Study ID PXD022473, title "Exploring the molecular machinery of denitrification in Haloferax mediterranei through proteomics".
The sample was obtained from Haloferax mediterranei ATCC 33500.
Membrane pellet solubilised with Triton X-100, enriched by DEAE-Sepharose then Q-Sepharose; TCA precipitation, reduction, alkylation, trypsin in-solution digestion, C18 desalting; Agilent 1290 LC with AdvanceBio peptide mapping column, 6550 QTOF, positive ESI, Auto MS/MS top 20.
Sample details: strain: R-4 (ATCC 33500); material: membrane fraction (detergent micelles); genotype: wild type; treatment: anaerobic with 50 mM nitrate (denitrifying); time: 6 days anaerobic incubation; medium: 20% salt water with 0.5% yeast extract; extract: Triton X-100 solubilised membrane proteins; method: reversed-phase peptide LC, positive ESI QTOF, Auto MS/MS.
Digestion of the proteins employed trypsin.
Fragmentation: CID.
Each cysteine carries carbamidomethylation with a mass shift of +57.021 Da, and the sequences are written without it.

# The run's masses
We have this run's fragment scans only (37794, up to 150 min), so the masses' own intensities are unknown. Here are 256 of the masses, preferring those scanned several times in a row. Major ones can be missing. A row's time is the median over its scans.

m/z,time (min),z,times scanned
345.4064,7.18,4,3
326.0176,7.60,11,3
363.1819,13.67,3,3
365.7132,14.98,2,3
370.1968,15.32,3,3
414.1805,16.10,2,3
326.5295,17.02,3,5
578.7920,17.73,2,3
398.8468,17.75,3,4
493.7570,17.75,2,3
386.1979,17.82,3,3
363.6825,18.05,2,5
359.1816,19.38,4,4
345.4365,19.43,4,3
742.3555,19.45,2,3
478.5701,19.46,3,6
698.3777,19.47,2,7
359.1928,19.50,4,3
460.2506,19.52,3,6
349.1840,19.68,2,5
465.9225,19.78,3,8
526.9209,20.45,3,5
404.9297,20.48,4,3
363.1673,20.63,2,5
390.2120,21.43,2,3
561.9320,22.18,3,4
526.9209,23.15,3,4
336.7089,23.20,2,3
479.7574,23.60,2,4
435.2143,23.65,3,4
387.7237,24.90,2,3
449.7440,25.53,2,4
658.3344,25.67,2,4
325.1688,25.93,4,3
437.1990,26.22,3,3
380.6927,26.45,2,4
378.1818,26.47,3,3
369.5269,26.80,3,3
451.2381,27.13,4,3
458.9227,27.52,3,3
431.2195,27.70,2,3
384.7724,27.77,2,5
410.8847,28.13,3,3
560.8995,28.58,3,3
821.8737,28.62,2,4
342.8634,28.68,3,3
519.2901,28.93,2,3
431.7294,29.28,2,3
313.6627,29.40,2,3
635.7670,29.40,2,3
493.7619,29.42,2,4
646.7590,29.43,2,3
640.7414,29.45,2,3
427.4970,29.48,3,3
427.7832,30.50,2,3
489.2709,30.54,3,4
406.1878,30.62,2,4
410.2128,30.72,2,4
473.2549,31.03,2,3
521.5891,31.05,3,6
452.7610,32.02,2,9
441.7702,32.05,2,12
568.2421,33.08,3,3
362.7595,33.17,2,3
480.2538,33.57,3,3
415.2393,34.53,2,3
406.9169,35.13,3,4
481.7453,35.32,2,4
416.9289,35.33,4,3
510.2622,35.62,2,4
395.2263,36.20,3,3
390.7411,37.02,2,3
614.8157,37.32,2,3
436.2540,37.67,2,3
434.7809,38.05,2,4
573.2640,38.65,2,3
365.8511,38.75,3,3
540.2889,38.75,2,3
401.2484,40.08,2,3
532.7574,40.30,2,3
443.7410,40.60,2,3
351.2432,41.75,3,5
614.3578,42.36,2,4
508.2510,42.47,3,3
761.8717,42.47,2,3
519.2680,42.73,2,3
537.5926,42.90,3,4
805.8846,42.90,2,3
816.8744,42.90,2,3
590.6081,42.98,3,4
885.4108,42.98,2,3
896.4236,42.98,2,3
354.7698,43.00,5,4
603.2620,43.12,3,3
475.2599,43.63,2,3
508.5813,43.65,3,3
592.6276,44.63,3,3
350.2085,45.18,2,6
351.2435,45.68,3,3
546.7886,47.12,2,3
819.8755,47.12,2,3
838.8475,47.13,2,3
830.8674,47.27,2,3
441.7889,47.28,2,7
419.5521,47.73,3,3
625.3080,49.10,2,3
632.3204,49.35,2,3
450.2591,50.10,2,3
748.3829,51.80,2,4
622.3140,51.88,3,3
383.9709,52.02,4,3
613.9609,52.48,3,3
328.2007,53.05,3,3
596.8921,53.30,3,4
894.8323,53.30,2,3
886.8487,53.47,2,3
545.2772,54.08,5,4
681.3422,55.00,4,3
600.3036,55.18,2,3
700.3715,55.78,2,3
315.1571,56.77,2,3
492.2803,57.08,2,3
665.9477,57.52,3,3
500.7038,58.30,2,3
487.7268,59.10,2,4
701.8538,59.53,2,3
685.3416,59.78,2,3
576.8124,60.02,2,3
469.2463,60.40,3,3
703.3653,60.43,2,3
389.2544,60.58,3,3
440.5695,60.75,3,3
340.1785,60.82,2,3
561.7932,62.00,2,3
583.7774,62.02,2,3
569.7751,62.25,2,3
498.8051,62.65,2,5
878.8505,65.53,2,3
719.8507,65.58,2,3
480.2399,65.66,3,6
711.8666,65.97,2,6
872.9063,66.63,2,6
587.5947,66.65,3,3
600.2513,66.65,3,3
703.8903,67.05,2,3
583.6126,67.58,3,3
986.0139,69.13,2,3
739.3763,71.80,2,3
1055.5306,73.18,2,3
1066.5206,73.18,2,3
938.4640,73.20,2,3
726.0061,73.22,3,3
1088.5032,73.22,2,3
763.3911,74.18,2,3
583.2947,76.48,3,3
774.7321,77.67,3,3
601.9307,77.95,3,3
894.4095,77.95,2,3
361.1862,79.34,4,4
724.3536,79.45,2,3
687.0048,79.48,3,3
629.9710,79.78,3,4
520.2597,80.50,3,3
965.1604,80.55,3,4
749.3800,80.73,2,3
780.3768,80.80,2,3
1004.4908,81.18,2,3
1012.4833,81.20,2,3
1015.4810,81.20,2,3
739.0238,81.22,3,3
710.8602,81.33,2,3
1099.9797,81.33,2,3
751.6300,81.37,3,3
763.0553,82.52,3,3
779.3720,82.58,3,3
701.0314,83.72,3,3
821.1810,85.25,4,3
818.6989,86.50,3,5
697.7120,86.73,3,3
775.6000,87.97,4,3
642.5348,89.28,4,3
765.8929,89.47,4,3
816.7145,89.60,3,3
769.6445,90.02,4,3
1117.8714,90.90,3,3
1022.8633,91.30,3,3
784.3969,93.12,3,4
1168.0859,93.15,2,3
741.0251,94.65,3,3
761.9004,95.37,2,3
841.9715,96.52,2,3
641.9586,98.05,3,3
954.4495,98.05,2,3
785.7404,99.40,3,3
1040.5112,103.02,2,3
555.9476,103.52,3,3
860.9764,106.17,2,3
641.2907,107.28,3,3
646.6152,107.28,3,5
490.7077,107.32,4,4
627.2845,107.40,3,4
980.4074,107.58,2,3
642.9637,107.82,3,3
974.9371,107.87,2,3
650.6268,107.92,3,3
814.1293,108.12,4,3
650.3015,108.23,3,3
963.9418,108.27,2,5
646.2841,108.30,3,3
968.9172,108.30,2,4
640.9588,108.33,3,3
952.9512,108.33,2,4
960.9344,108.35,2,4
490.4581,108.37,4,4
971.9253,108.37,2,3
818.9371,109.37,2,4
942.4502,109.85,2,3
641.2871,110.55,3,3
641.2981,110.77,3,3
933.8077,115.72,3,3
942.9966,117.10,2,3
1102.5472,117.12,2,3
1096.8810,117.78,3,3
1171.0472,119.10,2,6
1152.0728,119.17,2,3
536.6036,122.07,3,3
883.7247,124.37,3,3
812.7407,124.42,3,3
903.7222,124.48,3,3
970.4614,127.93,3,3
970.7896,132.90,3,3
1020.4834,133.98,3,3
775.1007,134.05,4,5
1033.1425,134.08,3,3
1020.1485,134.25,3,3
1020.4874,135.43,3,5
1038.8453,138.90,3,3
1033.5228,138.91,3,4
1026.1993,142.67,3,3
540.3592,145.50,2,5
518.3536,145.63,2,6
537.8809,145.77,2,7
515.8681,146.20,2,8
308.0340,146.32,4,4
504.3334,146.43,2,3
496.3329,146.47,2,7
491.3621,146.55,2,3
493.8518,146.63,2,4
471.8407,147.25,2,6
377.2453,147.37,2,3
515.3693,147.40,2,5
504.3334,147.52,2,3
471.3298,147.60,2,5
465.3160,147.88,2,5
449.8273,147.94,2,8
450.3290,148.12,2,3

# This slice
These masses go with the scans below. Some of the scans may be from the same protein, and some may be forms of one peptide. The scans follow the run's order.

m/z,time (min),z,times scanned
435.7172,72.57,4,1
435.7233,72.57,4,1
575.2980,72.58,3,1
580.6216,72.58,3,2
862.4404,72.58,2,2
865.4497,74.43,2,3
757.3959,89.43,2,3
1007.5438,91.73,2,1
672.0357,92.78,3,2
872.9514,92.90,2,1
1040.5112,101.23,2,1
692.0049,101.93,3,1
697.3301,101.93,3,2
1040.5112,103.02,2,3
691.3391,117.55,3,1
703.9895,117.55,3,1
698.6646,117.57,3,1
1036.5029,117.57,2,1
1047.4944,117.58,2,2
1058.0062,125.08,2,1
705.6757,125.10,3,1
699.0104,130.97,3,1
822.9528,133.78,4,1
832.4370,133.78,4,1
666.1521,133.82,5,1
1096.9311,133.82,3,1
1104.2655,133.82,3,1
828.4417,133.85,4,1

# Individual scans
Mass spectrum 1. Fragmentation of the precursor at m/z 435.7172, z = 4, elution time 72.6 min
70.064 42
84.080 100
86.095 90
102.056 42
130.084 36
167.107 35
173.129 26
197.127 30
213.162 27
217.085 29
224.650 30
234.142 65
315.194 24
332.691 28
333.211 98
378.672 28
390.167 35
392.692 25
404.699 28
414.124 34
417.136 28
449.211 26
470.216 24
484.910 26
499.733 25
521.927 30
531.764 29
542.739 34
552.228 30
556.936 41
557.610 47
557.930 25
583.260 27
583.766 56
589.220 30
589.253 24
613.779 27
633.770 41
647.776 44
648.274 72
Proposed sequence: unidentified

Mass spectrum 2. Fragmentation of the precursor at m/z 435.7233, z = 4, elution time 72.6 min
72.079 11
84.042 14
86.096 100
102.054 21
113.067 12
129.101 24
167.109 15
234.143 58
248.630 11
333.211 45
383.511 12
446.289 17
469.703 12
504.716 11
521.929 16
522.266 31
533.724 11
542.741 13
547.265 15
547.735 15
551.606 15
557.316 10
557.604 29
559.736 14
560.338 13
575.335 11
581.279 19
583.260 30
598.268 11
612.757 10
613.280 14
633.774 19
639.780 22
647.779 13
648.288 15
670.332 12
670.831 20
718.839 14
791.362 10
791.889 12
Proposed sequence: ASEIAALATSPDELVSK with a potassium ion in place of a proton (+37.956 Da) (unlocalised)
Probability: 0.40
From: A-type ATP synthase subunit C (atpC, I3R1C9), if the peptide is right
Matched peaks:
| m/z | ion |
|---|---|
| 72.079 | immonium V |
| 86.096 | immonium L/I |
| 102.054 | immonium E |
| 129.101 | y1-H2O+ |
| 167.109 | y3++ |
| 234.143 | y2+ |
| 333.211 | y3+ |
| 446.289 | y4+ |
| 542.741 | y10++ |
| 575.335 | y5+ |

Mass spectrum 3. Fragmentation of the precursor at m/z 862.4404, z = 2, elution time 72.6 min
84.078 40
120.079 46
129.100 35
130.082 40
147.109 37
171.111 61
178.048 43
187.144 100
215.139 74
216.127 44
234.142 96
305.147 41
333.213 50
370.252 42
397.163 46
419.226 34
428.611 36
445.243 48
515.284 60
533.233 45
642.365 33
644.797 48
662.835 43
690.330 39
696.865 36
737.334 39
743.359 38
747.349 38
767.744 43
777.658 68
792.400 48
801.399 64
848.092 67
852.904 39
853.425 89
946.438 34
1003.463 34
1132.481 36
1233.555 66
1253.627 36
Proposed sequence: unidentified

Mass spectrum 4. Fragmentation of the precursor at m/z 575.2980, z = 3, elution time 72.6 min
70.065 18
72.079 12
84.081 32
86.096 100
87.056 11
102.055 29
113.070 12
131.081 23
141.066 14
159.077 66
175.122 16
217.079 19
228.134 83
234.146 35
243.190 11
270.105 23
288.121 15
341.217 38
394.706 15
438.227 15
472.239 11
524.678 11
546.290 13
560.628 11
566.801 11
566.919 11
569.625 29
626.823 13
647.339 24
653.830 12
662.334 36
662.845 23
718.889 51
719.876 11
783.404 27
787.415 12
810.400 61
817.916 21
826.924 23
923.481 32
Proposed sequence: ASEIAALATSPDELVSK with a sodium ion in place of a proton (+21.982 Da); the site is not settled
Probability: 0.35
From: A-type ATP synthase subunit C (atpC, I3R1C9), if the peptide is right
Matched peaks:
| m/z | ion |
|---|---|
| 70.065 | immonium P |
| 72.079 | immonium V |
| 84.081 | immonium K-NH3 |
| 86.096 | immonium L/I |
| 102.055 | immonium E |
| 131.081 | a2+ |
| 141.066 | b2-H2O+ |
| 159.077 | b2+ |
| 234.146 | y2+ |
| 270.105 | b3-H2O+ |
| 288.121 | b3+ |
| 472.239 | b5+ |
| 569.625 | parent-NH3+++ |
| 626.823 | y12++ |
| 653.830 | y13-NH3++ |
| 662.334 | y13++ |
| 718.889 | y14++ |
| 783.404 | y15++ |
| 817.916 | y16-H2O++ |
| 826.924 | y16++ |

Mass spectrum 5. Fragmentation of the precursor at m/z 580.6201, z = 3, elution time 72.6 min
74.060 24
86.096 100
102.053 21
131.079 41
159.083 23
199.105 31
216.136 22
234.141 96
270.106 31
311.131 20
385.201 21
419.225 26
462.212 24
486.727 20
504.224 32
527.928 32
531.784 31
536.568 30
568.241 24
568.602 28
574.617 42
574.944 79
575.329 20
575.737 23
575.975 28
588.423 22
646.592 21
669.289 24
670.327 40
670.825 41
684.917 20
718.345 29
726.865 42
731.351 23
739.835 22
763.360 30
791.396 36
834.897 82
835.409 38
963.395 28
Proposed sequence: unknown

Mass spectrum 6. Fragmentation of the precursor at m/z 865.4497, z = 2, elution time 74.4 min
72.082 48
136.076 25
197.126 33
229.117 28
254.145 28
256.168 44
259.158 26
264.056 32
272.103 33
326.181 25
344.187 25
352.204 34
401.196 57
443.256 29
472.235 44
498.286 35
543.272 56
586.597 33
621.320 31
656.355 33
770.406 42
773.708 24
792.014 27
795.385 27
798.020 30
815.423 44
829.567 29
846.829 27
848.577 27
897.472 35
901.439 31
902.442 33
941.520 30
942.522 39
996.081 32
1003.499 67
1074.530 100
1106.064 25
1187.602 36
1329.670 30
Proposed sequence: ASEIAALATSPDELVS(+27.99)K
Probability: 0.20
Competing matches: ASEIAALATS(+27.99)PDELVSK, probability 0.10
The site of the modification is ambiguous.
From: A-type ATP synthase subunit C (atpC, I3R1C9), if the peptide is right
Matched peaks for the first candidate:
| m/z | ion |
|---|---|
| 72.082 | immonium V |
| 344.187 | y3-NH3+ |
| 401.196 | b4+ |
| 472.235 | b5+ |
| 543.272 | b6+ |
| 621.320 | y12-NH3++ |
| 656.355 | b7+ |
| 815.423 | y7+ |
| 897.472 | b10-H2O+ |
| 902.442 | y8+ |
| 1003.499 | y9+ |
| 1074.530 | y10+ |
| 1187.602 | y11+ |
| 1329.670 | y13+ |

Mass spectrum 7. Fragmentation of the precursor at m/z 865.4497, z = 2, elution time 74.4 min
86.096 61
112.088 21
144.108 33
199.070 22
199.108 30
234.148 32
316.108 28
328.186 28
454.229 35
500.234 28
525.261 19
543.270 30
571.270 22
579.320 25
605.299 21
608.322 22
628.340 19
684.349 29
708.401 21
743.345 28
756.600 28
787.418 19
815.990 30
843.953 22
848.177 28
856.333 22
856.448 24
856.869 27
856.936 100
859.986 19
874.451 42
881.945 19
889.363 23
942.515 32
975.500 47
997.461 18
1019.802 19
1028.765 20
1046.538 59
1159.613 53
Proposed sequence: (+27.99)-ASEIAALATSPDELVSK
Probability: 0.55
Competing matches: AS(+27.99)EIAALATSPDELVSK, probability 0.30
The site of the modification is ambiguous.
From: A-type ATP synthase subunit C (atpC, I3R1C9)
Matched peaks for the first candidate:
| m/z | ion |
|---|---|
| 86.096 | immonium L/I |
| 234.148 | y2+ |
| 316.108 | b3+ |
| 500.234 | b5+ |
| 571.270 | b6+ |
| 684.349 | b7+ |
| 787.418 | y7+ |
| 856.448 | b9+ |
| 856.936 | parent-NH3++ |
| 874.451 | y8+ |
| 975.500 | y9+ |
| 1046.538 | y10+ |
| 1159.613 | y11+ |

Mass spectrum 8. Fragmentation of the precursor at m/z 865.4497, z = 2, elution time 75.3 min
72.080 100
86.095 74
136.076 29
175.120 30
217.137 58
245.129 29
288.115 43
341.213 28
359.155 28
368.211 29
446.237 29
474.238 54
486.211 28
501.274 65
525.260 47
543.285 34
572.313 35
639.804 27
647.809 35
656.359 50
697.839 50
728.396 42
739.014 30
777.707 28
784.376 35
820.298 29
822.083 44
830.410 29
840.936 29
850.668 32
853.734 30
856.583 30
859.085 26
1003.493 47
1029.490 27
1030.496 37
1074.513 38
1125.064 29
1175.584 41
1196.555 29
Proposed sequence: ASEIAALATSPDELVSK(+27.99)
Probability: 0.30
From: A-type ATP synthase subunit C (atpC, I3R1C9), if the peptide is right
Matched peaks:
| m/z | ion |
|---|---|
| 72.080 | immonium V |
| 86.095 | immonium L/I |
| 288.115 | b3+ |
| 525.260 | b6-H2O+ |
| 543.285 | b6+ |
| 656.359 | b7+ |
| 1003.493 | y9+ |
| 1074.513 | y10+ |

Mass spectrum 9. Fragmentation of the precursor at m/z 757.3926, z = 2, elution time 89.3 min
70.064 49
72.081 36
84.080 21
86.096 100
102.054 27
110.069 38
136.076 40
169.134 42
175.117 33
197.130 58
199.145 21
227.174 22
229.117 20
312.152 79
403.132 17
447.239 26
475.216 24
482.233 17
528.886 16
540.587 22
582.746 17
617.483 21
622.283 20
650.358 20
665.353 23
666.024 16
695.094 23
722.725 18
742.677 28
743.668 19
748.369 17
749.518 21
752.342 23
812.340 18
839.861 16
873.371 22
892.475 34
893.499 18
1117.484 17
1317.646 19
Proposed sequence: PVDYFIEGGTLFR
Probability: 0.99
From: A-type ATP synthase subunit C (atpC, I3R1C9)
Matched peaks:
| m/z | ion |
|---|---|
| 70.064 | immonium P |
| 72.081 | immonium V |
| 86.096 | immonium L/I |
| 102.054 | immonium E |
| 136.076 | immonium Y |
| 169.134 | a2+ |
| 175.117 | y1+ |
| 197.130 | b2+ |
| 312.152 | b3+ |
| 475.216 | b4+ |
| 622.283 | b5+ |
| 650.358 | y6+ |
| 748.369 | parent-H2O++ |
| 892.475 | y8+ |
| 1317.646 | y11+ |

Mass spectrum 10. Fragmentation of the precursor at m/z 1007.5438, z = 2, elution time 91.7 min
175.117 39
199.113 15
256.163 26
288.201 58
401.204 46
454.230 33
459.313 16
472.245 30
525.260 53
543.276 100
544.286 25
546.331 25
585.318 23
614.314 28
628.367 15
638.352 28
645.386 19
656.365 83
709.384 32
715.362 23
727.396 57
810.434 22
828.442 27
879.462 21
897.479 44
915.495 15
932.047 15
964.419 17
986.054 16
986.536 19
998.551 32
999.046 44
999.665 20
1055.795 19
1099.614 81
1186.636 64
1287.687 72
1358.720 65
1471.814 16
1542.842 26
Proposed sequence: ASEIAALATSPDELVSK(+43.01)IR
Probability: 0.90
From: A-type ATP synthase subunit C (atpC, I3R1C9)
Matched peaks:
| m/z | ion |
|---|---|
| 175.117 | y1+ |
| 256.163 | IAA internal |
| 288.201 | y2+ |
| 401.204 | b4+ |
| 454.230 | b5-H2O+ |
| 472.245 | b5+ |
| 525.260 | b6-H2O+ |
| 543.276 | b6+ |
| 546.331 | y4+ |
| 585.318 | y10-NH3++ |
| 628.367 | y5-NH3+ |
| 638.352 | b7-H2O+ |
| 656.365 | b7+ |
| 709.384 | b8-H2O+ |
| 727.396 | b8+ |
| 810.434 | b9-H2O+ |
| 828.442 | b9+ |
| 897.479 | b10-H2O+ |
| 915.495 | b10+ |
| 998.551 | parent-H2O++ |
| 999.046 | parent-NH3++ |
| 1099.614 | y9+ |
| 1186.636 | y10+ |
| 1287.687 | y11+ |
| 1358.720 | y12+ |
| 1471.814 | y13+ |
| 1542.842 | y14+ |

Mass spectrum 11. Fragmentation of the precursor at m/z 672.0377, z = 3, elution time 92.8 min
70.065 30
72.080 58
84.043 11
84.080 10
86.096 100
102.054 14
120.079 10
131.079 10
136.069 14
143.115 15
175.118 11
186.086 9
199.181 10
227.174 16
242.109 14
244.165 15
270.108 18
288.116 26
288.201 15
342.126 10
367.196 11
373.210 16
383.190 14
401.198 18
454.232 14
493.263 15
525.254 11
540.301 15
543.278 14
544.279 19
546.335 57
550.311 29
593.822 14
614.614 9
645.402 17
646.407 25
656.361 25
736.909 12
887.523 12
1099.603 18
Same neutral mass as scan 10, in a different charge state. Recurring here: scan 10's b4+, b6+, b7+, y1+, y2+, y4+ and y9+.
Proposed sequence: ASEIAALATSPDELVSK(+43.01)IR
Probability: 0.90
From: A-type ATP synthase subunit C (atpC, I3R1C9)
Matched peaks:
| m/z | ion |
|---|---|
| 70.065 | immonium P |
| 72.080 | immonium V |
| 84.043 | immonium E-H2O |
| 86.096 | immonium L/I |
| 102.054 | immonium E |
| 131.079 | a2+ |
| 175.118 | y1+ |
| 270.108 | b3-H2O+ |
| 288.116 | b3+ |
| 288.201 | y2+ |
| 342.126 | PDE internal |
| 383.190 | b4-H2O+ |
| 401.198 | b4+ |
| 454.232 | b5-H2O+ |
| 493.263 | y8-NH3++ |
| 543.278 | b6+ |
| 546.335 | y4+ |
| 550.311 | y9++ |
| 593.822 | y10++ |
| 645.402 | y5+ |
| 656.361 | b7+ |
| 887.523 | y7+ |
| 1099.603 | y9+ |

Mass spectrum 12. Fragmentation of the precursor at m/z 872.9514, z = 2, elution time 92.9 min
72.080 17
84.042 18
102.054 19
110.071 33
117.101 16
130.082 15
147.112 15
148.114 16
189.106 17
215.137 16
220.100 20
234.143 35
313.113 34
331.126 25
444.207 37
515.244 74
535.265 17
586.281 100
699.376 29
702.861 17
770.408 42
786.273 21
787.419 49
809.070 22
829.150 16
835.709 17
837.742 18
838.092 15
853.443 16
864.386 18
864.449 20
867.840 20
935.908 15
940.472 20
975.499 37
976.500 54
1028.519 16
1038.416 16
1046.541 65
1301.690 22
Proposed sequence: (+43.01)-ASEIAALATSPDELVSK
Probability: 0.90
From: A-type ATP synthase subunit C (atpC, I3R1C9)
Matched peaks:
| m/z | ion |
|---|---|
| 72.080 | immonium V |
| 102.054 | immonium E |
| 147.112 | y1+ |
| 234.143 | y2+ |
| 313.113 | b3-H2O+ |
| 331.126 | b3+ |
| 444.207 | b4+ |
| 515.244 | b5+ |
| 586.281 | b6+ |
| 699.376 | b7+ |
| 770.408 | b8+ |
| 787.419 | y7+ |
| 853.443 | b9-H2O+ |
| 864.449 | parent-NH3++ |
| 940.472 | b10-H2O+ |
| 975.499 | y9+ |
| 1028.519 | y10-H2O+ |
| 1046.541 | y10+ |
| 1301.690 | y13+ |

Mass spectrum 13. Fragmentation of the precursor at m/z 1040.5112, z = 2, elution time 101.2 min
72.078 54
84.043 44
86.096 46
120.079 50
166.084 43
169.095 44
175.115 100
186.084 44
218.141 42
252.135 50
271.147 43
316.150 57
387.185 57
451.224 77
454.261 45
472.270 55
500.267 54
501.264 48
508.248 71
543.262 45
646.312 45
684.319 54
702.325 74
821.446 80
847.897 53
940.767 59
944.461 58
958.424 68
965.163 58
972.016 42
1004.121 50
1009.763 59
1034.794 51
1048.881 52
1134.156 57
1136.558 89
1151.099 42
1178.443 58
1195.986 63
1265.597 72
Proposed sequence: (+27.99)-LSSALSDLEEADSLIGFER
Probability: 0.85
From: A-type ATP synthase subunit C (atpC, I3R1C9)
Matched peaks:
| m/z | ion |
|---|---|
| 84.043 | immonium E-H2O |
| 86.096 | immonium L/I |
| 120.079 | immonium F |
| 175.115 | y1+ |
| 316.150 | b3+ |
| 387.185 | b4+ |
| 451.224 | y3+ |
| 500.267 | b5+ |
| 508.248 | y4+ |
| 684.319 | b7-H2O+ |
| 702.325 | b7+ |
| 821.446 | y7+ |
| 944.461 | b9+ |
| 1136.558 | y10+ |
| 1265.597 | y11+ |

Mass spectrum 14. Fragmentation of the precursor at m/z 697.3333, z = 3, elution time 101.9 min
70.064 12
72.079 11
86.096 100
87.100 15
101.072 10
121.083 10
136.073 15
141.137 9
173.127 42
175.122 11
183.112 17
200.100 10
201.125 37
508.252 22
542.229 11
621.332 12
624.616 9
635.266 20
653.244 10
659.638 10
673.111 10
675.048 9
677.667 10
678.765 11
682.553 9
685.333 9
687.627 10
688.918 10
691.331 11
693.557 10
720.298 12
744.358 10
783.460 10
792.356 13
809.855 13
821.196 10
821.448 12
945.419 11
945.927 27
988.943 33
Proposed sequence: LSSALSDLEEADSLIGFER plus a calcium ion in place of two protons (+37.947 Da), site not determined
Probability: 0.40
From: A-type ATP synthase subunit C (atpC, I3R1C9), if the peptide is right
Matched peaks:
| m/z | ion |
|---|---|
| 86.096 | immonium L/I |
| 87.100 | immonium L/I 13C |
| 173.127 | a2+ |
| 175.122 | y1+ |
| 183.112 | b2-H2O+ |
| 201.125 | b2+ |
| 508.252 | y4+ |
| 621.332 | y5+ |
| 691.331 | parent-H2O+++ |
| 809.855 | y14++ |
| 821.448 | y7+ |
| 945.419 | y17++ |
| 988.943 | y18++ |

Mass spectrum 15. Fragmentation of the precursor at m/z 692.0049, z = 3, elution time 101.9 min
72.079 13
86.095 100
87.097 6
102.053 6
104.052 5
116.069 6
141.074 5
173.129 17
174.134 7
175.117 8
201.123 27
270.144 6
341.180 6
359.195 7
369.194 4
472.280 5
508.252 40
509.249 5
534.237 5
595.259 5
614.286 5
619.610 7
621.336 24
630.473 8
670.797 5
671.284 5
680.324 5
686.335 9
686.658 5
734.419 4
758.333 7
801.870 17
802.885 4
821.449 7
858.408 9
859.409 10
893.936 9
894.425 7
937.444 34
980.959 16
Against scan 13, this peptide measures about 6.01 Da lighter. Shared peaks include scan 13's y1+, y4+ and y7+.
Proposed sequence: LSSALSDLEEADSLIGFER and a sodium ion in place of a proton (+21.982 Da), position not fixed by the fragments
Probability: 0.90
From: A-type ATP synthase subunit C (atpC, I3R1C9)
Matched peaks:
| m/z | ion |
|---|---|
| 86.095 | immonium L/I |
| 87.097 | immonium L/I 13C |
| 102.053 | immonium E |
| 173.129 | a2+ |
| 175.117 | y1+ |
| 201.123 | b2+ |
| 270.144 | b3-H2O+ |
| 341.180 | b4-H2O+ |
| 359.195 | b4+ |
| 472.280 | b5+ |
| 508.252 | y4+ |
| 621.336 | y5+ |
| 686.335 | parent-NH3+++ |
| 734.419 | y6+ |
| 801.870 | y14++ |
| 821.449 | y7+ |
| 858.408 | y15++ |
| 893.936 | y16++ |
| 937.444 | y17++ |
| 980.959 | y18++ |

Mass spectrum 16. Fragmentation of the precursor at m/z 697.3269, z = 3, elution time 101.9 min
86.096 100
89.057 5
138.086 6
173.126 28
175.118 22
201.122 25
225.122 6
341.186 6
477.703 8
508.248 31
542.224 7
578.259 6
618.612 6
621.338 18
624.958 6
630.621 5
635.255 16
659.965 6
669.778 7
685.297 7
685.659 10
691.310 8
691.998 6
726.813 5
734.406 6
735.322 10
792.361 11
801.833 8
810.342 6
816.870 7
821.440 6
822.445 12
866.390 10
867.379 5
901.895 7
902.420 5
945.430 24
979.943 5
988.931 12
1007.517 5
Compared with scan 13, the neutral mass is about 9.95 Da heavier. Recurring here: that scan's y1+, y4+ and y7+.
Proposed sequence: LSSALSDLEEADSLIGFER + a calcium ion in place of two protons (+37.947 Da) (site open)
Probability: 0.90
From: A-type ATP synthase subunit C (atpC, I3R1C9)
Matched peaks:
| m/z | ion |
|---|---|
| 86.096 | immonium L/I |
| 173.126 | a2+ |
| 175.118 | y1+ |
| 201.122 | b2+ |
| 341.186 | b4-H2O+ |
| 508.248 | y4+ |
| 621.338 | y5+ |
| 691.310 | parent-H2O+++ |
| 734.406 | y6+ |
| 821.440 | y7+ |
| 866.390 | y15++ |
| 901.895 | y16++ |
| 945.430 | y17++ |
| 979.943 | y18-H2O++ |
| 988.931 | y18++ |
| 1007.517 | y9+ |

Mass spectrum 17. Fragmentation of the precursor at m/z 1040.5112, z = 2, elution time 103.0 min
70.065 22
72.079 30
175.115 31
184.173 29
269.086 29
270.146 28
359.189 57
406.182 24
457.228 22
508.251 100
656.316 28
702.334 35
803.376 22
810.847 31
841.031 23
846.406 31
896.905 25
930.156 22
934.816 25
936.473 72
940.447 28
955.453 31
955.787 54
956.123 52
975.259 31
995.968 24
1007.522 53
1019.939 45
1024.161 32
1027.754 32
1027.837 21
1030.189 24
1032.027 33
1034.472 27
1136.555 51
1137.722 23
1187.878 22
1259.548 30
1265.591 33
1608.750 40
The same precursor as scan 13, but 2 min later. A modification may sit on another residue here, which would move the fragments between the two sites. Shared peaks include scan 13's b7+, y4+, y10+ and y11+.
Proposed sequence: LSSALS(+27.99)DLEEADSLIGFER
Probability: 0.85
From: A-type ATP synthase subunit C (atpC, I3R1C9)
Matched peaks:
| m/z | ion |
|---|---|
| 270.146 | b3-H2O+ |
| 359.189 | b4+ |
| 457.228 | LS(+27.99)DL internal |
| 508.251 | y4+ |
| 702.334 | b7+ |
| 936.473 | y8+ |
| 940.447 | y17++ |
| 1007.522 | y9+ |
| 1136.555 | y10+ |
| 1259.548 | b12+ |
| 1265.591 | y11+ |
| 1608.750 | y14+ |

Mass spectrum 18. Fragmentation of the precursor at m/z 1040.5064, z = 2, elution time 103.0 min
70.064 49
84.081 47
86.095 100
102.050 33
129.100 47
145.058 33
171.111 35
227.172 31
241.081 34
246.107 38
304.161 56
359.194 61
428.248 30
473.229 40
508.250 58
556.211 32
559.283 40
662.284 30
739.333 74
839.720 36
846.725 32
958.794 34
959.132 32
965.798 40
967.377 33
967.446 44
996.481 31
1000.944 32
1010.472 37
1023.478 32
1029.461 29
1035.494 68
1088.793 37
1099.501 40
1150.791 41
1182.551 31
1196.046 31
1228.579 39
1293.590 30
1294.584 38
Proposed sequence: LSSALSDLEEADS(+27.99)LIGFER
Probability: 0.35
From: A-type ATP synthase subunit C (atpC, I3R1C9), if the peptide is right
Matched peaks:
| m/z | ion |
|---|---|
| 86.095 | immonium L/I |
| 246.107 | SSA internal |
| 304.161 | y2+ |
| 359.194 | b4+ |
| 508.250 | y4+ |
| 1035.494 | y9+ |
| 1293.590 | y11+ |
| 1294.584 | y11+ 13C |

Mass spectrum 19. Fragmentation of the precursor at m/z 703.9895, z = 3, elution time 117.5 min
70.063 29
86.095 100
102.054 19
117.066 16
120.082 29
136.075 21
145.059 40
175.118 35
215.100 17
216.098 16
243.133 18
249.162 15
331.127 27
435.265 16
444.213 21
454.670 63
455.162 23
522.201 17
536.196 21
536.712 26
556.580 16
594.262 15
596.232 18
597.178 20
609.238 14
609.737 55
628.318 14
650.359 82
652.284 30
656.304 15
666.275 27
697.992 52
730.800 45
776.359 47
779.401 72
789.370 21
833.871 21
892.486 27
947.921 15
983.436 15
Relative to scan 9, the neutral mass is about 596.18 Da heavier. Shared peaks include scan 9's y1+, y6+ and y8+.
Proposed sequence: SGADLDPVDYFIEGGTLFR with a calcium ion in place of two protons (+37.947 Da); the site is not settled
Probability: 0.90
From: A-type ATP synthase subunit C (atpC, I3R1C9)
Matched peaks:
| m/z | ion |
|---|---|
| 70.063 | immonium P |
| 86.095 | immonium L/I |
| 102.054 | immonium E |
| 117.066 | a2+ |
| 120.082 | immonium F |
| 136.075 | immonium Y |
| 145.059 | b2+ |
| 175.118 | y1+ |
| 216.098 | b3+ |
| 243.133 | IE internal |
| 331.127 | b4+ |
| 435.265 | y3+ |
| 444.213 | b5+ |
| 650.359 | y6+ |
| 697.992 | parent-H2O+++ |
| 776.359 | y13++ |
| 779.401 | y7+ |
| 833.871 | y14++ |
| 892.486 | y8+ |
| 947.921 | y16++ |
| 983.436 | y17++ |

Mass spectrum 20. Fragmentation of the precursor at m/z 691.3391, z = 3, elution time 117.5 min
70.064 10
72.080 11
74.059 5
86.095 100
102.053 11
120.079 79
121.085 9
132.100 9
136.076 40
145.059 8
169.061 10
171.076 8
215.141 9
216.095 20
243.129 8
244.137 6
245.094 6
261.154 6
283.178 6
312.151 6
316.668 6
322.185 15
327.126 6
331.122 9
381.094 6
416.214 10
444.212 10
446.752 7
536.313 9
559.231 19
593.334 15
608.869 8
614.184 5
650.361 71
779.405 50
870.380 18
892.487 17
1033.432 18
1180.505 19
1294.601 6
Against scan 19, the neutral mass is about 37.95 Da lighter. Shared peaks include that scan's b2+, b3+, b4+, b5+, y6+, y7+ and y8+.
Proposed sequence: SGADLDPVDYFIEGGTLFR
Probability: 0.99
From: A-type ATP synthase subunit C (atpC, I3R1C9)
Matched peaks:
| m/z | ion |
|---|---|
| 70.064 | immonium P |
| 72.080 | immonium V |
| 74.059 | immonium T |
| 86.095 | immonium L/I |
| 102.053 | immonium E |
| 120.079 | immonium F |
| 121.085 | immonium F 13C |
| 136.076 | immonium Y |
| 145.059 | b2+ |
| 216.095 | b3+ |
| 312.151 | DPV internal |
| 322.185 | y2+ |
| 331.122 | b4+ |
| 416.214 | a5+ |
| 444.212 | b5+ |
| 446.752 | y8++ |
| 536.313 | y4+ |
| 559.231 | b6+ |
| 593.334 | y5+ |
| 650.361 | y6+ |
| 779.405 | y7+ |
| 870.380 | b9+ |
| 892.487 | y8+ |
| 1033.432 | b10+ |
| 1180.505 | b11+ |

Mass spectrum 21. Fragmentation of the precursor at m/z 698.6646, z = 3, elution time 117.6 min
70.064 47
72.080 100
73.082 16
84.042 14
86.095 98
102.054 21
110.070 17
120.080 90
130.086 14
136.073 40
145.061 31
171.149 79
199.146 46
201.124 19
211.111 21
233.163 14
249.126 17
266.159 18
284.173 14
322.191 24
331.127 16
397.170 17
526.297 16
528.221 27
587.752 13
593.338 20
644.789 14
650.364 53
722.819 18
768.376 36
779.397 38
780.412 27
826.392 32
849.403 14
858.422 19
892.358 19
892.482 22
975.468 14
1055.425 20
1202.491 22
Compared with scan 20, the neutral mass is about 21.98 Da heavier. Shared peaks include scan 20's b2+, b4+, y2+, y5+, y6+, y7+ and y8+. Moved by the same mass: that scan's b9+ to 892.358, b10+ to 1055.425, b11+ to 1202.491.
Proposed sequence: SGADLDPVDYFIEGGTLFR plus a sodium ion in place of a proton (+21.982 Da), site not determined
Probability: 0.90
From: A-type ATP synthase subunit C (atpC, I3R1C9)
Matched peaks:
| m/z | ion |
|---|---|
| 70.064 | immonium P |
| 72.080 | immonium V |
| 73.082 | immonium V 13C |
| 86.095 | immonium L/I |
| 102.054 | immonium E |
| 120.080 | immonium F |
| 136.073 | immonium Y |
| 145.061 | b2+ |
| 322.191 | y2+ |
| 331.127 | b4+ |
| 593.338 | y5+ |
| 650.364 | y6+ |
| 768.376 | y13++ |
| 779.397 | y7+ |
| 892.358 | b9+ |
| 892.482 | y8+ |
| 975.468 | y17++ |
| 1055.425 | b10+ |
| 1202.491 | b11+ |

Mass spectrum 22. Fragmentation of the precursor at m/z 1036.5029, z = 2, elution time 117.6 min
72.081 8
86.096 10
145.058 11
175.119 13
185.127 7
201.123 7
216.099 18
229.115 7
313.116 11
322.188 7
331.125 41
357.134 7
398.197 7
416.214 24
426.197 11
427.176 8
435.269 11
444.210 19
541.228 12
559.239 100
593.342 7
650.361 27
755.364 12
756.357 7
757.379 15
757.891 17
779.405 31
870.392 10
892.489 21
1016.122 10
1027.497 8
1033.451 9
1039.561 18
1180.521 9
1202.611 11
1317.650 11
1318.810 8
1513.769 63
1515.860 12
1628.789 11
Same neutral mass as scan 20, in a different charge state and at about the same time. The peaks in common include that scan's b9+, b10+, b11+, y2+, y5+, y6+, y7+ and y8+.
Proposed sequence: SGADLDPVDYFIEGGTLFR
Probability: 0.99
From: A-type ATP synthase subunit C (atpC, I3R1C9)
Matched peaks:
| m/z | ion |
|---|---|
| 72.081 | immonium V |
| 86.096 | immonium L/I |
| 145.058 | b2+ |
| 175.119 | y1+ |
| 216.099 | b3+ |
| 313.116 | b4-H2O+ |
| 322.188 | y2+ |
| 331.125 | b4+ |
| 416.214 | a5+ |
| 426.197 | b5-H2O+ |
| 435.269 | y3+ |
| 444.210 | b5+ |
| 541.228 | b6-H2O+ |
| 559.239 | b6+ |
| 593.342 | y5+ |
| 650.361 | y6+ |
| 755.364 | b8+ |
| 757.379 | y13++ |
| 779.405 | y7+ |
| 870.392 | b9+ |
| 892.489 | y8+ |
| 1027.497 | parent-H2O++ |
| 1033.451 | b10+ |
| 1039.561 | y9+ |
| 1180.521 | b11+ |
| 1202.611 | y10+ |
| 1317.650 | y11+ |
| 1513.769 | y13+ |
| 1628.789 | y14+ |

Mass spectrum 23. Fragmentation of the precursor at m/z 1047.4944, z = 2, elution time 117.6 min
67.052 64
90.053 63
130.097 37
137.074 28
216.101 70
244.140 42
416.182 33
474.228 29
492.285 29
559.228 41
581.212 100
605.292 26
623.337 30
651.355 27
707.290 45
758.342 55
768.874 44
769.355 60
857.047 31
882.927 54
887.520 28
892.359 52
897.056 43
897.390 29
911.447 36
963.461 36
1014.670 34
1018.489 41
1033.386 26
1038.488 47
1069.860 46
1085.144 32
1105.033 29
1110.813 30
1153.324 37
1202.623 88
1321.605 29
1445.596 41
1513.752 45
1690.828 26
Proposed sequence: unassigned

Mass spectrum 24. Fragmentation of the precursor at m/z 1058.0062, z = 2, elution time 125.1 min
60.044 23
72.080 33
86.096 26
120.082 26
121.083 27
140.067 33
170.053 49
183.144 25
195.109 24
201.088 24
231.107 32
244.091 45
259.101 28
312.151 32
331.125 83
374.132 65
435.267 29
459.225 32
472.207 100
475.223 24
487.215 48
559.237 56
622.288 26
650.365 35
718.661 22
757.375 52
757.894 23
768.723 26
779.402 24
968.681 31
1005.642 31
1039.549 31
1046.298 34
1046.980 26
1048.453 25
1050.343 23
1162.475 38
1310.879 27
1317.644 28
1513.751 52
Compared with scan 20, the neutral mass is about 43.00 Da heavier. The peaks in common include scan 20's y6+ and y7+. Moved by the same mass: scan 20's b3+ to 259.101, b4+ to 374.132, b5+ to 487.215.
Proposed sequence: (+43.01)-SGADLDPVDYFIEGGTLFR
Probability: 0.90
From: A-type ATP synthase subunit C (atpC, I3R1C9)
Matched peaks:
| m/z | ion |
|---|---|
| 60.044 | immonium S |
| 72.080 | immonium V |
| 86.096 | immonium L/I |
| 120.082 | immonium F |
| 170.053 | b2-H2O+ |
| 231.107 | a3+ |
| 244.091 | GAD internal |
| 259.101 | b3+ |
| 312.151 | DPV internal |
| 374.132 | b4+ |
| 435.267 | y3+ |
| 487.215 | b5+ |
| 622.288 | PVDYF internal |
| 650.365 | y6+ |
| 757.375 | y13++ |
| 779.402 | y7+ |
| 1039.549 | y9+ |
| 1317.644 | y11+ |
| 1513.751 | y13+ |

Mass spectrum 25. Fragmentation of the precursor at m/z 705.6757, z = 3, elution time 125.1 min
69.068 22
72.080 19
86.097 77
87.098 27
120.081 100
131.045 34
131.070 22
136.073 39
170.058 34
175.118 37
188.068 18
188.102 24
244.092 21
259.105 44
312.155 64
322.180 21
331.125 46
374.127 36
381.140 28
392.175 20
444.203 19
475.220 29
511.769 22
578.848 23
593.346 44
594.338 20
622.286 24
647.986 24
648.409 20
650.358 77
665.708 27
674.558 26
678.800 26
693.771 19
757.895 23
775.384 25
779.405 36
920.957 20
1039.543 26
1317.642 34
Same neutral mass as scan 24, in a different charge state and at about the same time. Recurring here: that scan's b3+, b4+, y6+, y7+, y9+ and y11+.
Proposed sequence: (+43.01)-SGADLDPVDYFIEGGTLFR
Probability: 0.90
From: A-type ATP synthase subunit C (atpC, I3R1C9)
Matched peaks:
| m/z | ion |
|---|---|
| 72.080 | immonium V |
| 86.097 | immonium L/I |
| 120.081 | immonium F |
| 131.045 | b1+ |
| 136.073 | immonium Y |
| 170.058 | b2-H2O+ |
| 175.118 | y1+ |
| 188.068 | b2+ |
| 244.092 | GAD internal |
| 259.105 | b3+ |
| 312.155 | DPV internal |
| 374.127 | b4+ |
| 475.220 | PVDY internal |
| 511.769 | y9-NH3++ |
| 593.346 | y5+ |
| 622.286 | PVDYF internal |
| 650.358 | y6+ |
| 779.405 | y7+ |
| 1039.543 | y9+ |
| 1317.642 | y11+ |

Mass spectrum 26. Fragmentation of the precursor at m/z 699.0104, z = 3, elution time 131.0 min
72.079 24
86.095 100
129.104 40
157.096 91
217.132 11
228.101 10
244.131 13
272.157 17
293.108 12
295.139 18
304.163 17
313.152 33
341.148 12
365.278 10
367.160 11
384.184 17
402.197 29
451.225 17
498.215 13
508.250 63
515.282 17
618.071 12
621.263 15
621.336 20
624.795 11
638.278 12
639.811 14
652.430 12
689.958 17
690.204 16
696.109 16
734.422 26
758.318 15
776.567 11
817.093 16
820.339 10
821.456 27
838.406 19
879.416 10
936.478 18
Relative to scan 16, this peptide measures about 5.05 Da heavier. Shared peaks include scan 16's y4+, y5+, y6+ and y7+.
Proposed sequence: (+43.01)-LSSALSDLEEADSLIGFER
Probability: 0.90
From: A-type ATP synthase subunit C (atpC, I3R1C9)
Matched peaks:
| m/z | ion |
|---|---|
| 86.095 | immonium L/I |
| 129.104 | a1+ |
| 157.096 | b1+ |
| 244.131 | b2+ |
| 304.163 | y2+ |
| 313.152 | b3-H2O+ |
| 384.184 | b4-H2O+ |
| 402.197 | b4+ |
| 451.225 | y3+ |
| 508.250 | y4+ |
| 515.282 | b5+ |
| 621.336 | y5+ |
| 624.795 | y11-NH3++ |
| 734.422 | y6+ |
| 821.456 | y7+ |
| 838.406 | y15-H2O++ |
| 936.478 | y8+ |

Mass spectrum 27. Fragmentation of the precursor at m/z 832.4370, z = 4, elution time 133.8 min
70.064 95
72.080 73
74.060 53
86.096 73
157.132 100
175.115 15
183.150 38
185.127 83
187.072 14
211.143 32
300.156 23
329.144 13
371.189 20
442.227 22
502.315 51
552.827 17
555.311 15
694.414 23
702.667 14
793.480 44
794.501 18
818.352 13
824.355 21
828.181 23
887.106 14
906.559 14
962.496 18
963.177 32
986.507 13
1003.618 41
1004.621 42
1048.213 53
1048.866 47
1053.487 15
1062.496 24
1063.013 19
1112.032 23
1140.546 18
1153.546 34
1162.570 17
Proposed sequence: ALDAALLEYGDSLGHVYPLSVTPIVSYILAK, carrying a calcium ion in place of two protons (+37.947 Da) at an undetermined site
Probability: 0.40
From: A-type ATP synthase subunit C (atpC, I3R1C9), if the peptide is right
Matched peaks:
| m/z | ion |
|---|---|
| 70.064 | immonium P |
| 72.080 | immonium V |
| 74.060 | y1++ |
| 86.096 | immonium L/I |
| 157.132 | a2+ |
| 183.150 | PL-CO internal |
| 185.127 | b2+ |
| 187.072 | DA internal |
| 211.143 | PL internal |
| 300.156 | b3+ |
| 371.189 | b4+ |
| 442.227 | b5+ |
| 502.315 | y9++ |
| 552.827 | y10++ |
| 555.311 | b6+ |
| 694.414 | y6+ |
| 793.480 | y7+ |
| 828.181 | parent-NH3++++ |
| 887.106 | y24+++ |
| 906.559 | y8+ |
| 962.496 | y26+++ |
| 1003.618 | y9+ |
| 1004.621 | y9+ 13C |
| 1048.213 | y29+++ |
| 1053.487 | b20-H2O++ |
| 1062.496 | b20++ |
| 1112.032 | b21++ |
| 1153.546 | b22-H2O++ |
| 1162.570 | b22++ |

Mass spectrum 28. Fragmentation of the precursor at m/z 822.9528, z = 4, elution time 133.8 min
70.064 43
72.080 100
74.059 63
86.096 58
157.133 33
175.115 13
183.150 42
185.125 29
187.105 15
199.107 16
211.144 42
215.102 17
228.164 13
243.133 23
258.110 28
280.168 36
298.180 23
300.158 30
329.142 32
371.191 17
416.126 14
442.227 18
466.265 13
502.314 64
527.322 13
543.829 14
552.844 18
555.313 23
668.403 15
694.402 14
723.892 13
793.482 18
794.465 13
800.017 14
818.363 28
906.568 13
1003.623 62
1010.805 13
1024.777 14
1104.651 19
Proposed sequence: ALDAALLEYGDSLGHVYPLSVTPIVSYILAK
Probability: 0.90
From: A-type ATP synthase subunit C (atpC, I3R1C9)
Matched peaks:
| m/z | ion |
|---|---|
| 70.064 | immonium P |
| 72.080 | immonium V |
| 74.059 | y1++ |
| 86.096 | immonium L/I |
| 157.133 | a2+ |
| 183.150 | PL-CO internal |
| 185.125 | b2+ |
| 199.107 | TP internal |
| 211.144 | PL internal |
| 243.133 | LE internal |
| 258.110 | DAA internal |
| 300.158 | b3+ |
| 371.191 | b4+ |
| 442.227 | b5+ |
| 502.314 | y9++ |
| 527.322 | a6+ |
| 543.829 | y10-H2O++ |
| 552.844 | y10++ |
| 555.313 | b6+ |
| 668.403 | b7+ |
| 694.402 | y6+ |
| 793.482 | y7+ |
| 906.568 | y8+ |
| 1003.623 | y9+ |
| 1104.651 | y10+ |

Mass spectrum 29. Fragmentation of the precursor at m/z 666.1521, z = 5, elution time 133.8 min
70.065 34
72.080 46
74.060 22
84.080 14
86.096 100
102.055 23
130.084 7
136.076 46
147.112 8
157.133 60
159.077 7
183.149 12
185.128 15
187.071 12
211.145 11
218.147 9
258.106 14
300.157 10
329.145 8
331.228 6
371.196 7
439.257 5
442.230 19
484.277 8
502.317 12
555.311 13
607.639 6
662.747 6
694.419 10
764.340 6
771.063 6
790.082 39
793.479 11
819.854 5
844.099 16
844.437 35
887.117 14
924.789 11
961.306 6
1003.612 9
Proposed sequence: ALDAALLEYGDSLGHVYPLSVTPIVSYILAK, carrying a calcium ion in place of two protons (+37.947 Da) at an undetermined site
Probability: 0.40
From: A-type ATP synthase subunit C (atpC, I3R1C9), if the peptide is right
Matched peaks:
| m/z | ion |
|---|---|
| 70.065 | immonium P |
| 72.080 | immonium V |
| 74.060 | y1++ |
| 84.080 | immonium K-NH3 |
| 86.096 | immonium L/I |
| 102.055 | immonium E |
| 130.084 | y1-NH3+ |
| 136.076 | immonium Y |
| 147.112 | y1+ |
| 157.133 | a2+ |
| 159.077 | DA-CO internal |
| 183.149 | PL-CO internal |
| 185.128 | b2+ |
| 187.071 | DA internal |
| 211.145 | PL internal |
| 218.147 | y2+ |
| 258.106 | DAA internal |
| 300.157 | b3+ |
| 331.228 | y3+ |
| 371.196 | b4+ |
| 442.230 | b5+ |
| 502.317 | y9++ |
| 555.311 | b6+ |
| 662.747 | parent-NH3^5 |
| 694.419 | y6+ |
| 793.479 | y7+ |
| 844.099 | y23+++ |
| 844.437 | y23+++ 13C |
| 887.117 | y24+++ |
| 1003.612 | y9+ |

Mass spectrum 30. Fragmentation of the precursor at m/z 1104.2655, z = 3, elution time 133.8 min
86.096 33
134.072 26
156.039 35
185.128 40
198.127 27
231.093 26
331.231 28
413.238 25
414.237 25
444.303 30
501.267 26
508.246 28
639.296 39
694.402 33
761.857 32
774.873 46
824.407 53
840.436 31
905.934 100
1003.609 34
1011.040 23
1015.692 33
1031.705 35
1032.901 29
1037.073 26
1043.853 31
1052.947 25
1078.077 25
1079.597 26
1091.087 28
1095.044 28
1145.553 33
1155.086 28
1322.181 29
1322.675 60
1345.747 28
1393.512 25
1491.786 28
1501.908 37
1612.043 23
Proposed sequence: ALDAALLEYGDSLGHVYPLSVTPIVSYILAK and a sodium ion in place of a proton (+21.982 Da), position not fixed by the fragments
Probability: 0.40
From: A-type ATP synthase subunit C (atpC, I3R1C9), if the peptide is right
Matched peaks:
| m/z | ion |
|---|---|
| 86.096 | immonium L/I |
| 185.128 | b2+ |
| 331.231 | y3+ |
| 694.402 | y6+ |
| 774.873 | b15++ |
| 824.407 | b16++ |
| 905.934 | b17++ |
| 1003.609 | y9+ |
| 1095.044 | b21-H2O++ |
| 1145.553 | b22-H2O++ |
| 1322.181 | y24++ |
| 1322.675 | y24++ 13C |

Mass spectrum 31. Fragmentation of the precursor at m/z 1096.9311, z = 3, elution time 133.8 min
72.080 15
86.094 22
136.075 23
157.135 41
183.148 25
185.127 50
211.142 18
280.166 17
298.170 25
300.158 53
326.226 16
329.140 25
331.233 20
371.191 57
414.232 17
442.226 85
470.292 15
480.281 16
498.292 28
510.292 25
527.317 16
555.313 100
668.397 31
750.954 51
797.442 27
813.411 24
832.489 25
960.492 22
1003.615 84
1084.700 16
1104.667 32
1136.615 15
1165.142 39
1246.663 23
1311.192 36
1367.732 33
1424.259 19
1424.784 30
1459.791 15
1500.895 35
Same neutral mass as scan 28, at another charge and at about the same time. The peaks in common include scan 28's b2+, b3+, b4+, b5+, b6+, b7+, y9+ and y10+.
Proposed sequence: ALDAALLEYGDSLGHVYPLSVTPIVSYILAK
Probability: 0.90
From: A-type ATP synthase subunit C (atpC, I3R1C9)
Matched peaks:
| m/z | ion |
|---|---|
| 72.080 | immonium V |
| 86.094 | immonium L/I |
| 136.075 | immonium Y |
| 157.135 | a2+ |
| 183.148 | PL-CO internal |
| 185.127 | b2+ |
| 211.142 | PL internal |
| 300.158 | b3+ |
| 331.233 | y3+ |
| 371.191 | b4+ |
| 414.232 | a5+ |
| 442.226 | b5+ |
| 498.292 | PLSVT internal |
| 527.317 | a6+ |
| 555.313 | b6+ |
| 668.397 | b7+ |
| 750.954 | y14++ |
| 797.442 | b8+ |
| 813.411 | b16++ |
| 832.489 | y15++ |
| 960.492 | b9+ |
| 1003.615 | y9+ |
| 1104.667 | y10+ |
| 1136.615 | y21++ |
| 1165.142 | y22++ |
| 1246.663 | y23++ |
| 1311.192 | y24++ |
| 1367.732 | y25++ |
| 1424.259 | y26++ |
| 1459.791 | y27++ |
| 1500.895 | y14+ |

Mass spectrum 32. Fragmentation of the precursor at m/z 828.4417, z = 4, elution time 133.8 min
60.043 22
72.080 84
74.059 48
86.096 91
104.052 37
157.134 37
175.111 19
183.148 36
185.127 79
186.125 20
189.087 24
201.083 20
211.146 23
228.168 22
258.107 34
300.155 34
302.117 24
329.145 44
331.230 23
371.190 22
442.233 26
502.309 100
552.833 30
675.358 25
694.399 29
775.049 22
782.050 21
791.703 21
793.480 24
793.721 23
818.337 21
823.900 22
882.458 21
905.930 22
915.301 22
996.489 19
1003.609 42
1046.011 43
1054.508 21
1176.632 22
Proposed sequence: ALDAALLEYGDSLGHVYPLSVTPIVSYILAK and a sodium ion in place of a proton (+21.982 Da), position not fixed by the fragments
Probability: 0.40
From: A-type ATP synthase subunit C (atpC, I3R1C9), if the peptide is right
Matched peaks:
| m/z | ion |
|---|---|
| 60.043 | immonium S |
| 72.080 | immonium V |
| 74.059 | y1++ |
| 86.096 | immonium L/I |
| 157.134 | a2+ |
| 185.127 | b2+ |
| 258.107 | DAA internal |
| 300.155 | b3+ |
| 331.230 | y3+ |
| 371.190 | b4+ |
| 442.233 | b5+ |
| 502.309 | y9++ |
| 552.833 | y10++ |
| 694.399 | y6+ |
| 793.480 | y7+ |
| 905.930 | b17++ |
| 1003.609 | y9+ |
| 1054.508 | b20++ |

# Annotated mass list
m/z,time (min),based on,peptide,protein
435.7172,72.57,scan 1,unassigned,-
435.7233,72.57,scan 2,ASEIAALATSPDELVSK with a potassium ion in place of a proton (+37.956 Da); the site is not settled (only a guess),"atpC, if the peptide is right"
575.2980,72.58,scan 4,"ASEIAALATSPDELVSK plus a sodium ion in place of a proton (+21.982 Da), site not determined (only a guess)","atpC, if the peptide is right"
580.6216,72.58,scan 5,unassigned,-
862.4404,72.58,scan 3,unassigned,-
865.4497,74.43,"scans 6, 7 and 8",(+27.99)-ASEIAALATSPDELVSK (site uncertain),atpC
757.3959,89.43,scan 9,PVDYFIEGGTLFR,atpC
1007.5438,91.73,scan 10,ASEIAALATSPDELVSK(+43.01)IR,atpC
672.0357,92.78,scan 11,ASEIAALATSPDELVSK(+43.01)IR,atpC
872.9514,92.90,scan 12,(+43.01)-ASEIAALATSPDELVSK,atpC
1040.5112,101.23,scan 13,(+27.99)-LSSALSDLEEADSLIGFER,atpC
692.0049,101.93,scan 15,LSSALSDLEEADSLIGFER with a sodium ion in place of a proton (+21.982 Da); the site is not settled,atpC
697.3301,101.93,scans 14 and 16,LSSALSDLEEADSLIGFER with a calcium ion in place of two protons (+37.947 Da) (unlocalised),atpC
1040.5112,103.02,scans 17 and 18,LSSALS(+27.99)DLEEADSLIGFER,atpC
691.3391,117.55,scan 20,SGADLDPVDYFIEGGTLFR,atpC
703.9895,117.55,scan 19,"SGADLDPVDYFIEGGTLFR and a calcium ion in place of two protons (+37.947 Da), position not fixed by the fragments",atpC
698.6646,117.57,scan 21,"SGADLDPVDYFIEGGTLFR, carrying a sodium ion in place of a proton (+21.982 Da) at an undetermined site",atpC
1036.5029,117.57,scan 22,SGADLDPVDYFIEGGTLFR,atpC
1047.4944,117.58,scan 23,unassigned,-
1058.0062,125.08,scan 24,(+43.01)-SGADLDPVDYFIEGGTLFR,atpC
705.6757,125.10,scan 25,(+43.01)-SGADLDPVDYFIEGGTLFR,atpC
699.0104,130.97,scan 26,(+43.01)-LSSALSDLEEADSLIGFER,atpC
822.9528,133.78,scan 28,ALDAALLEYGDSLGHVYPLSVTPIVSYILAK,atpC
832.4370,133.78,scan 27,ALDAALLEYGDSLGHVYPLSVTPIVSYILAK with a calcium ion in place of two protons (+37.947 Da) (unlocalised) (only a guess),"atpC, if the peptide is right"
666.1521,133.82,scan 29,"ALDAALLEYGDSLGHVYPLSVTPIVSYILAK and a calcium ion in place of two protons (+37.947 Da), position not fixed by the fragments (only a guess)","atpC, if the peptide is right"
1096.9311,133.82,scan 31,ALDAALLEYGDSLGHVYPLSVTPIVSYILAK,atpC
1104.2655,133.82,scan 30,"ALDAALLEYGDSLGHVYPLSVTPIVSYILAK and a sodium ion in place of a proton (+21.982 Da), position not fixed by the fragments (only a guess)","atpC, if the peptide is right"
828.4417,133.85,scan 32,"ALDAALLEYGDSLGHVYPLSVTPIVSYILAK and a sodium ion in place of a proton (+21.982 Da), position not fixed by the fragments (only a guess)","atpC, if the peptide is right"

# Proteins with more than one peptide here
- Scans 7, 9, 10, 11, 12, 13, 15, 16, 17, 19, 20, 21, 22, 24, 25, 26, 28 and 31: 6 peptides of A-type ATP synthase subunit C (atpC, I3R1C9). These scans cover residues 224-261 and 269-318 of its 348 residues. Scans 2, 4, 6, 8, 14, 18, 27, 29, 30 and 32 may belong here too.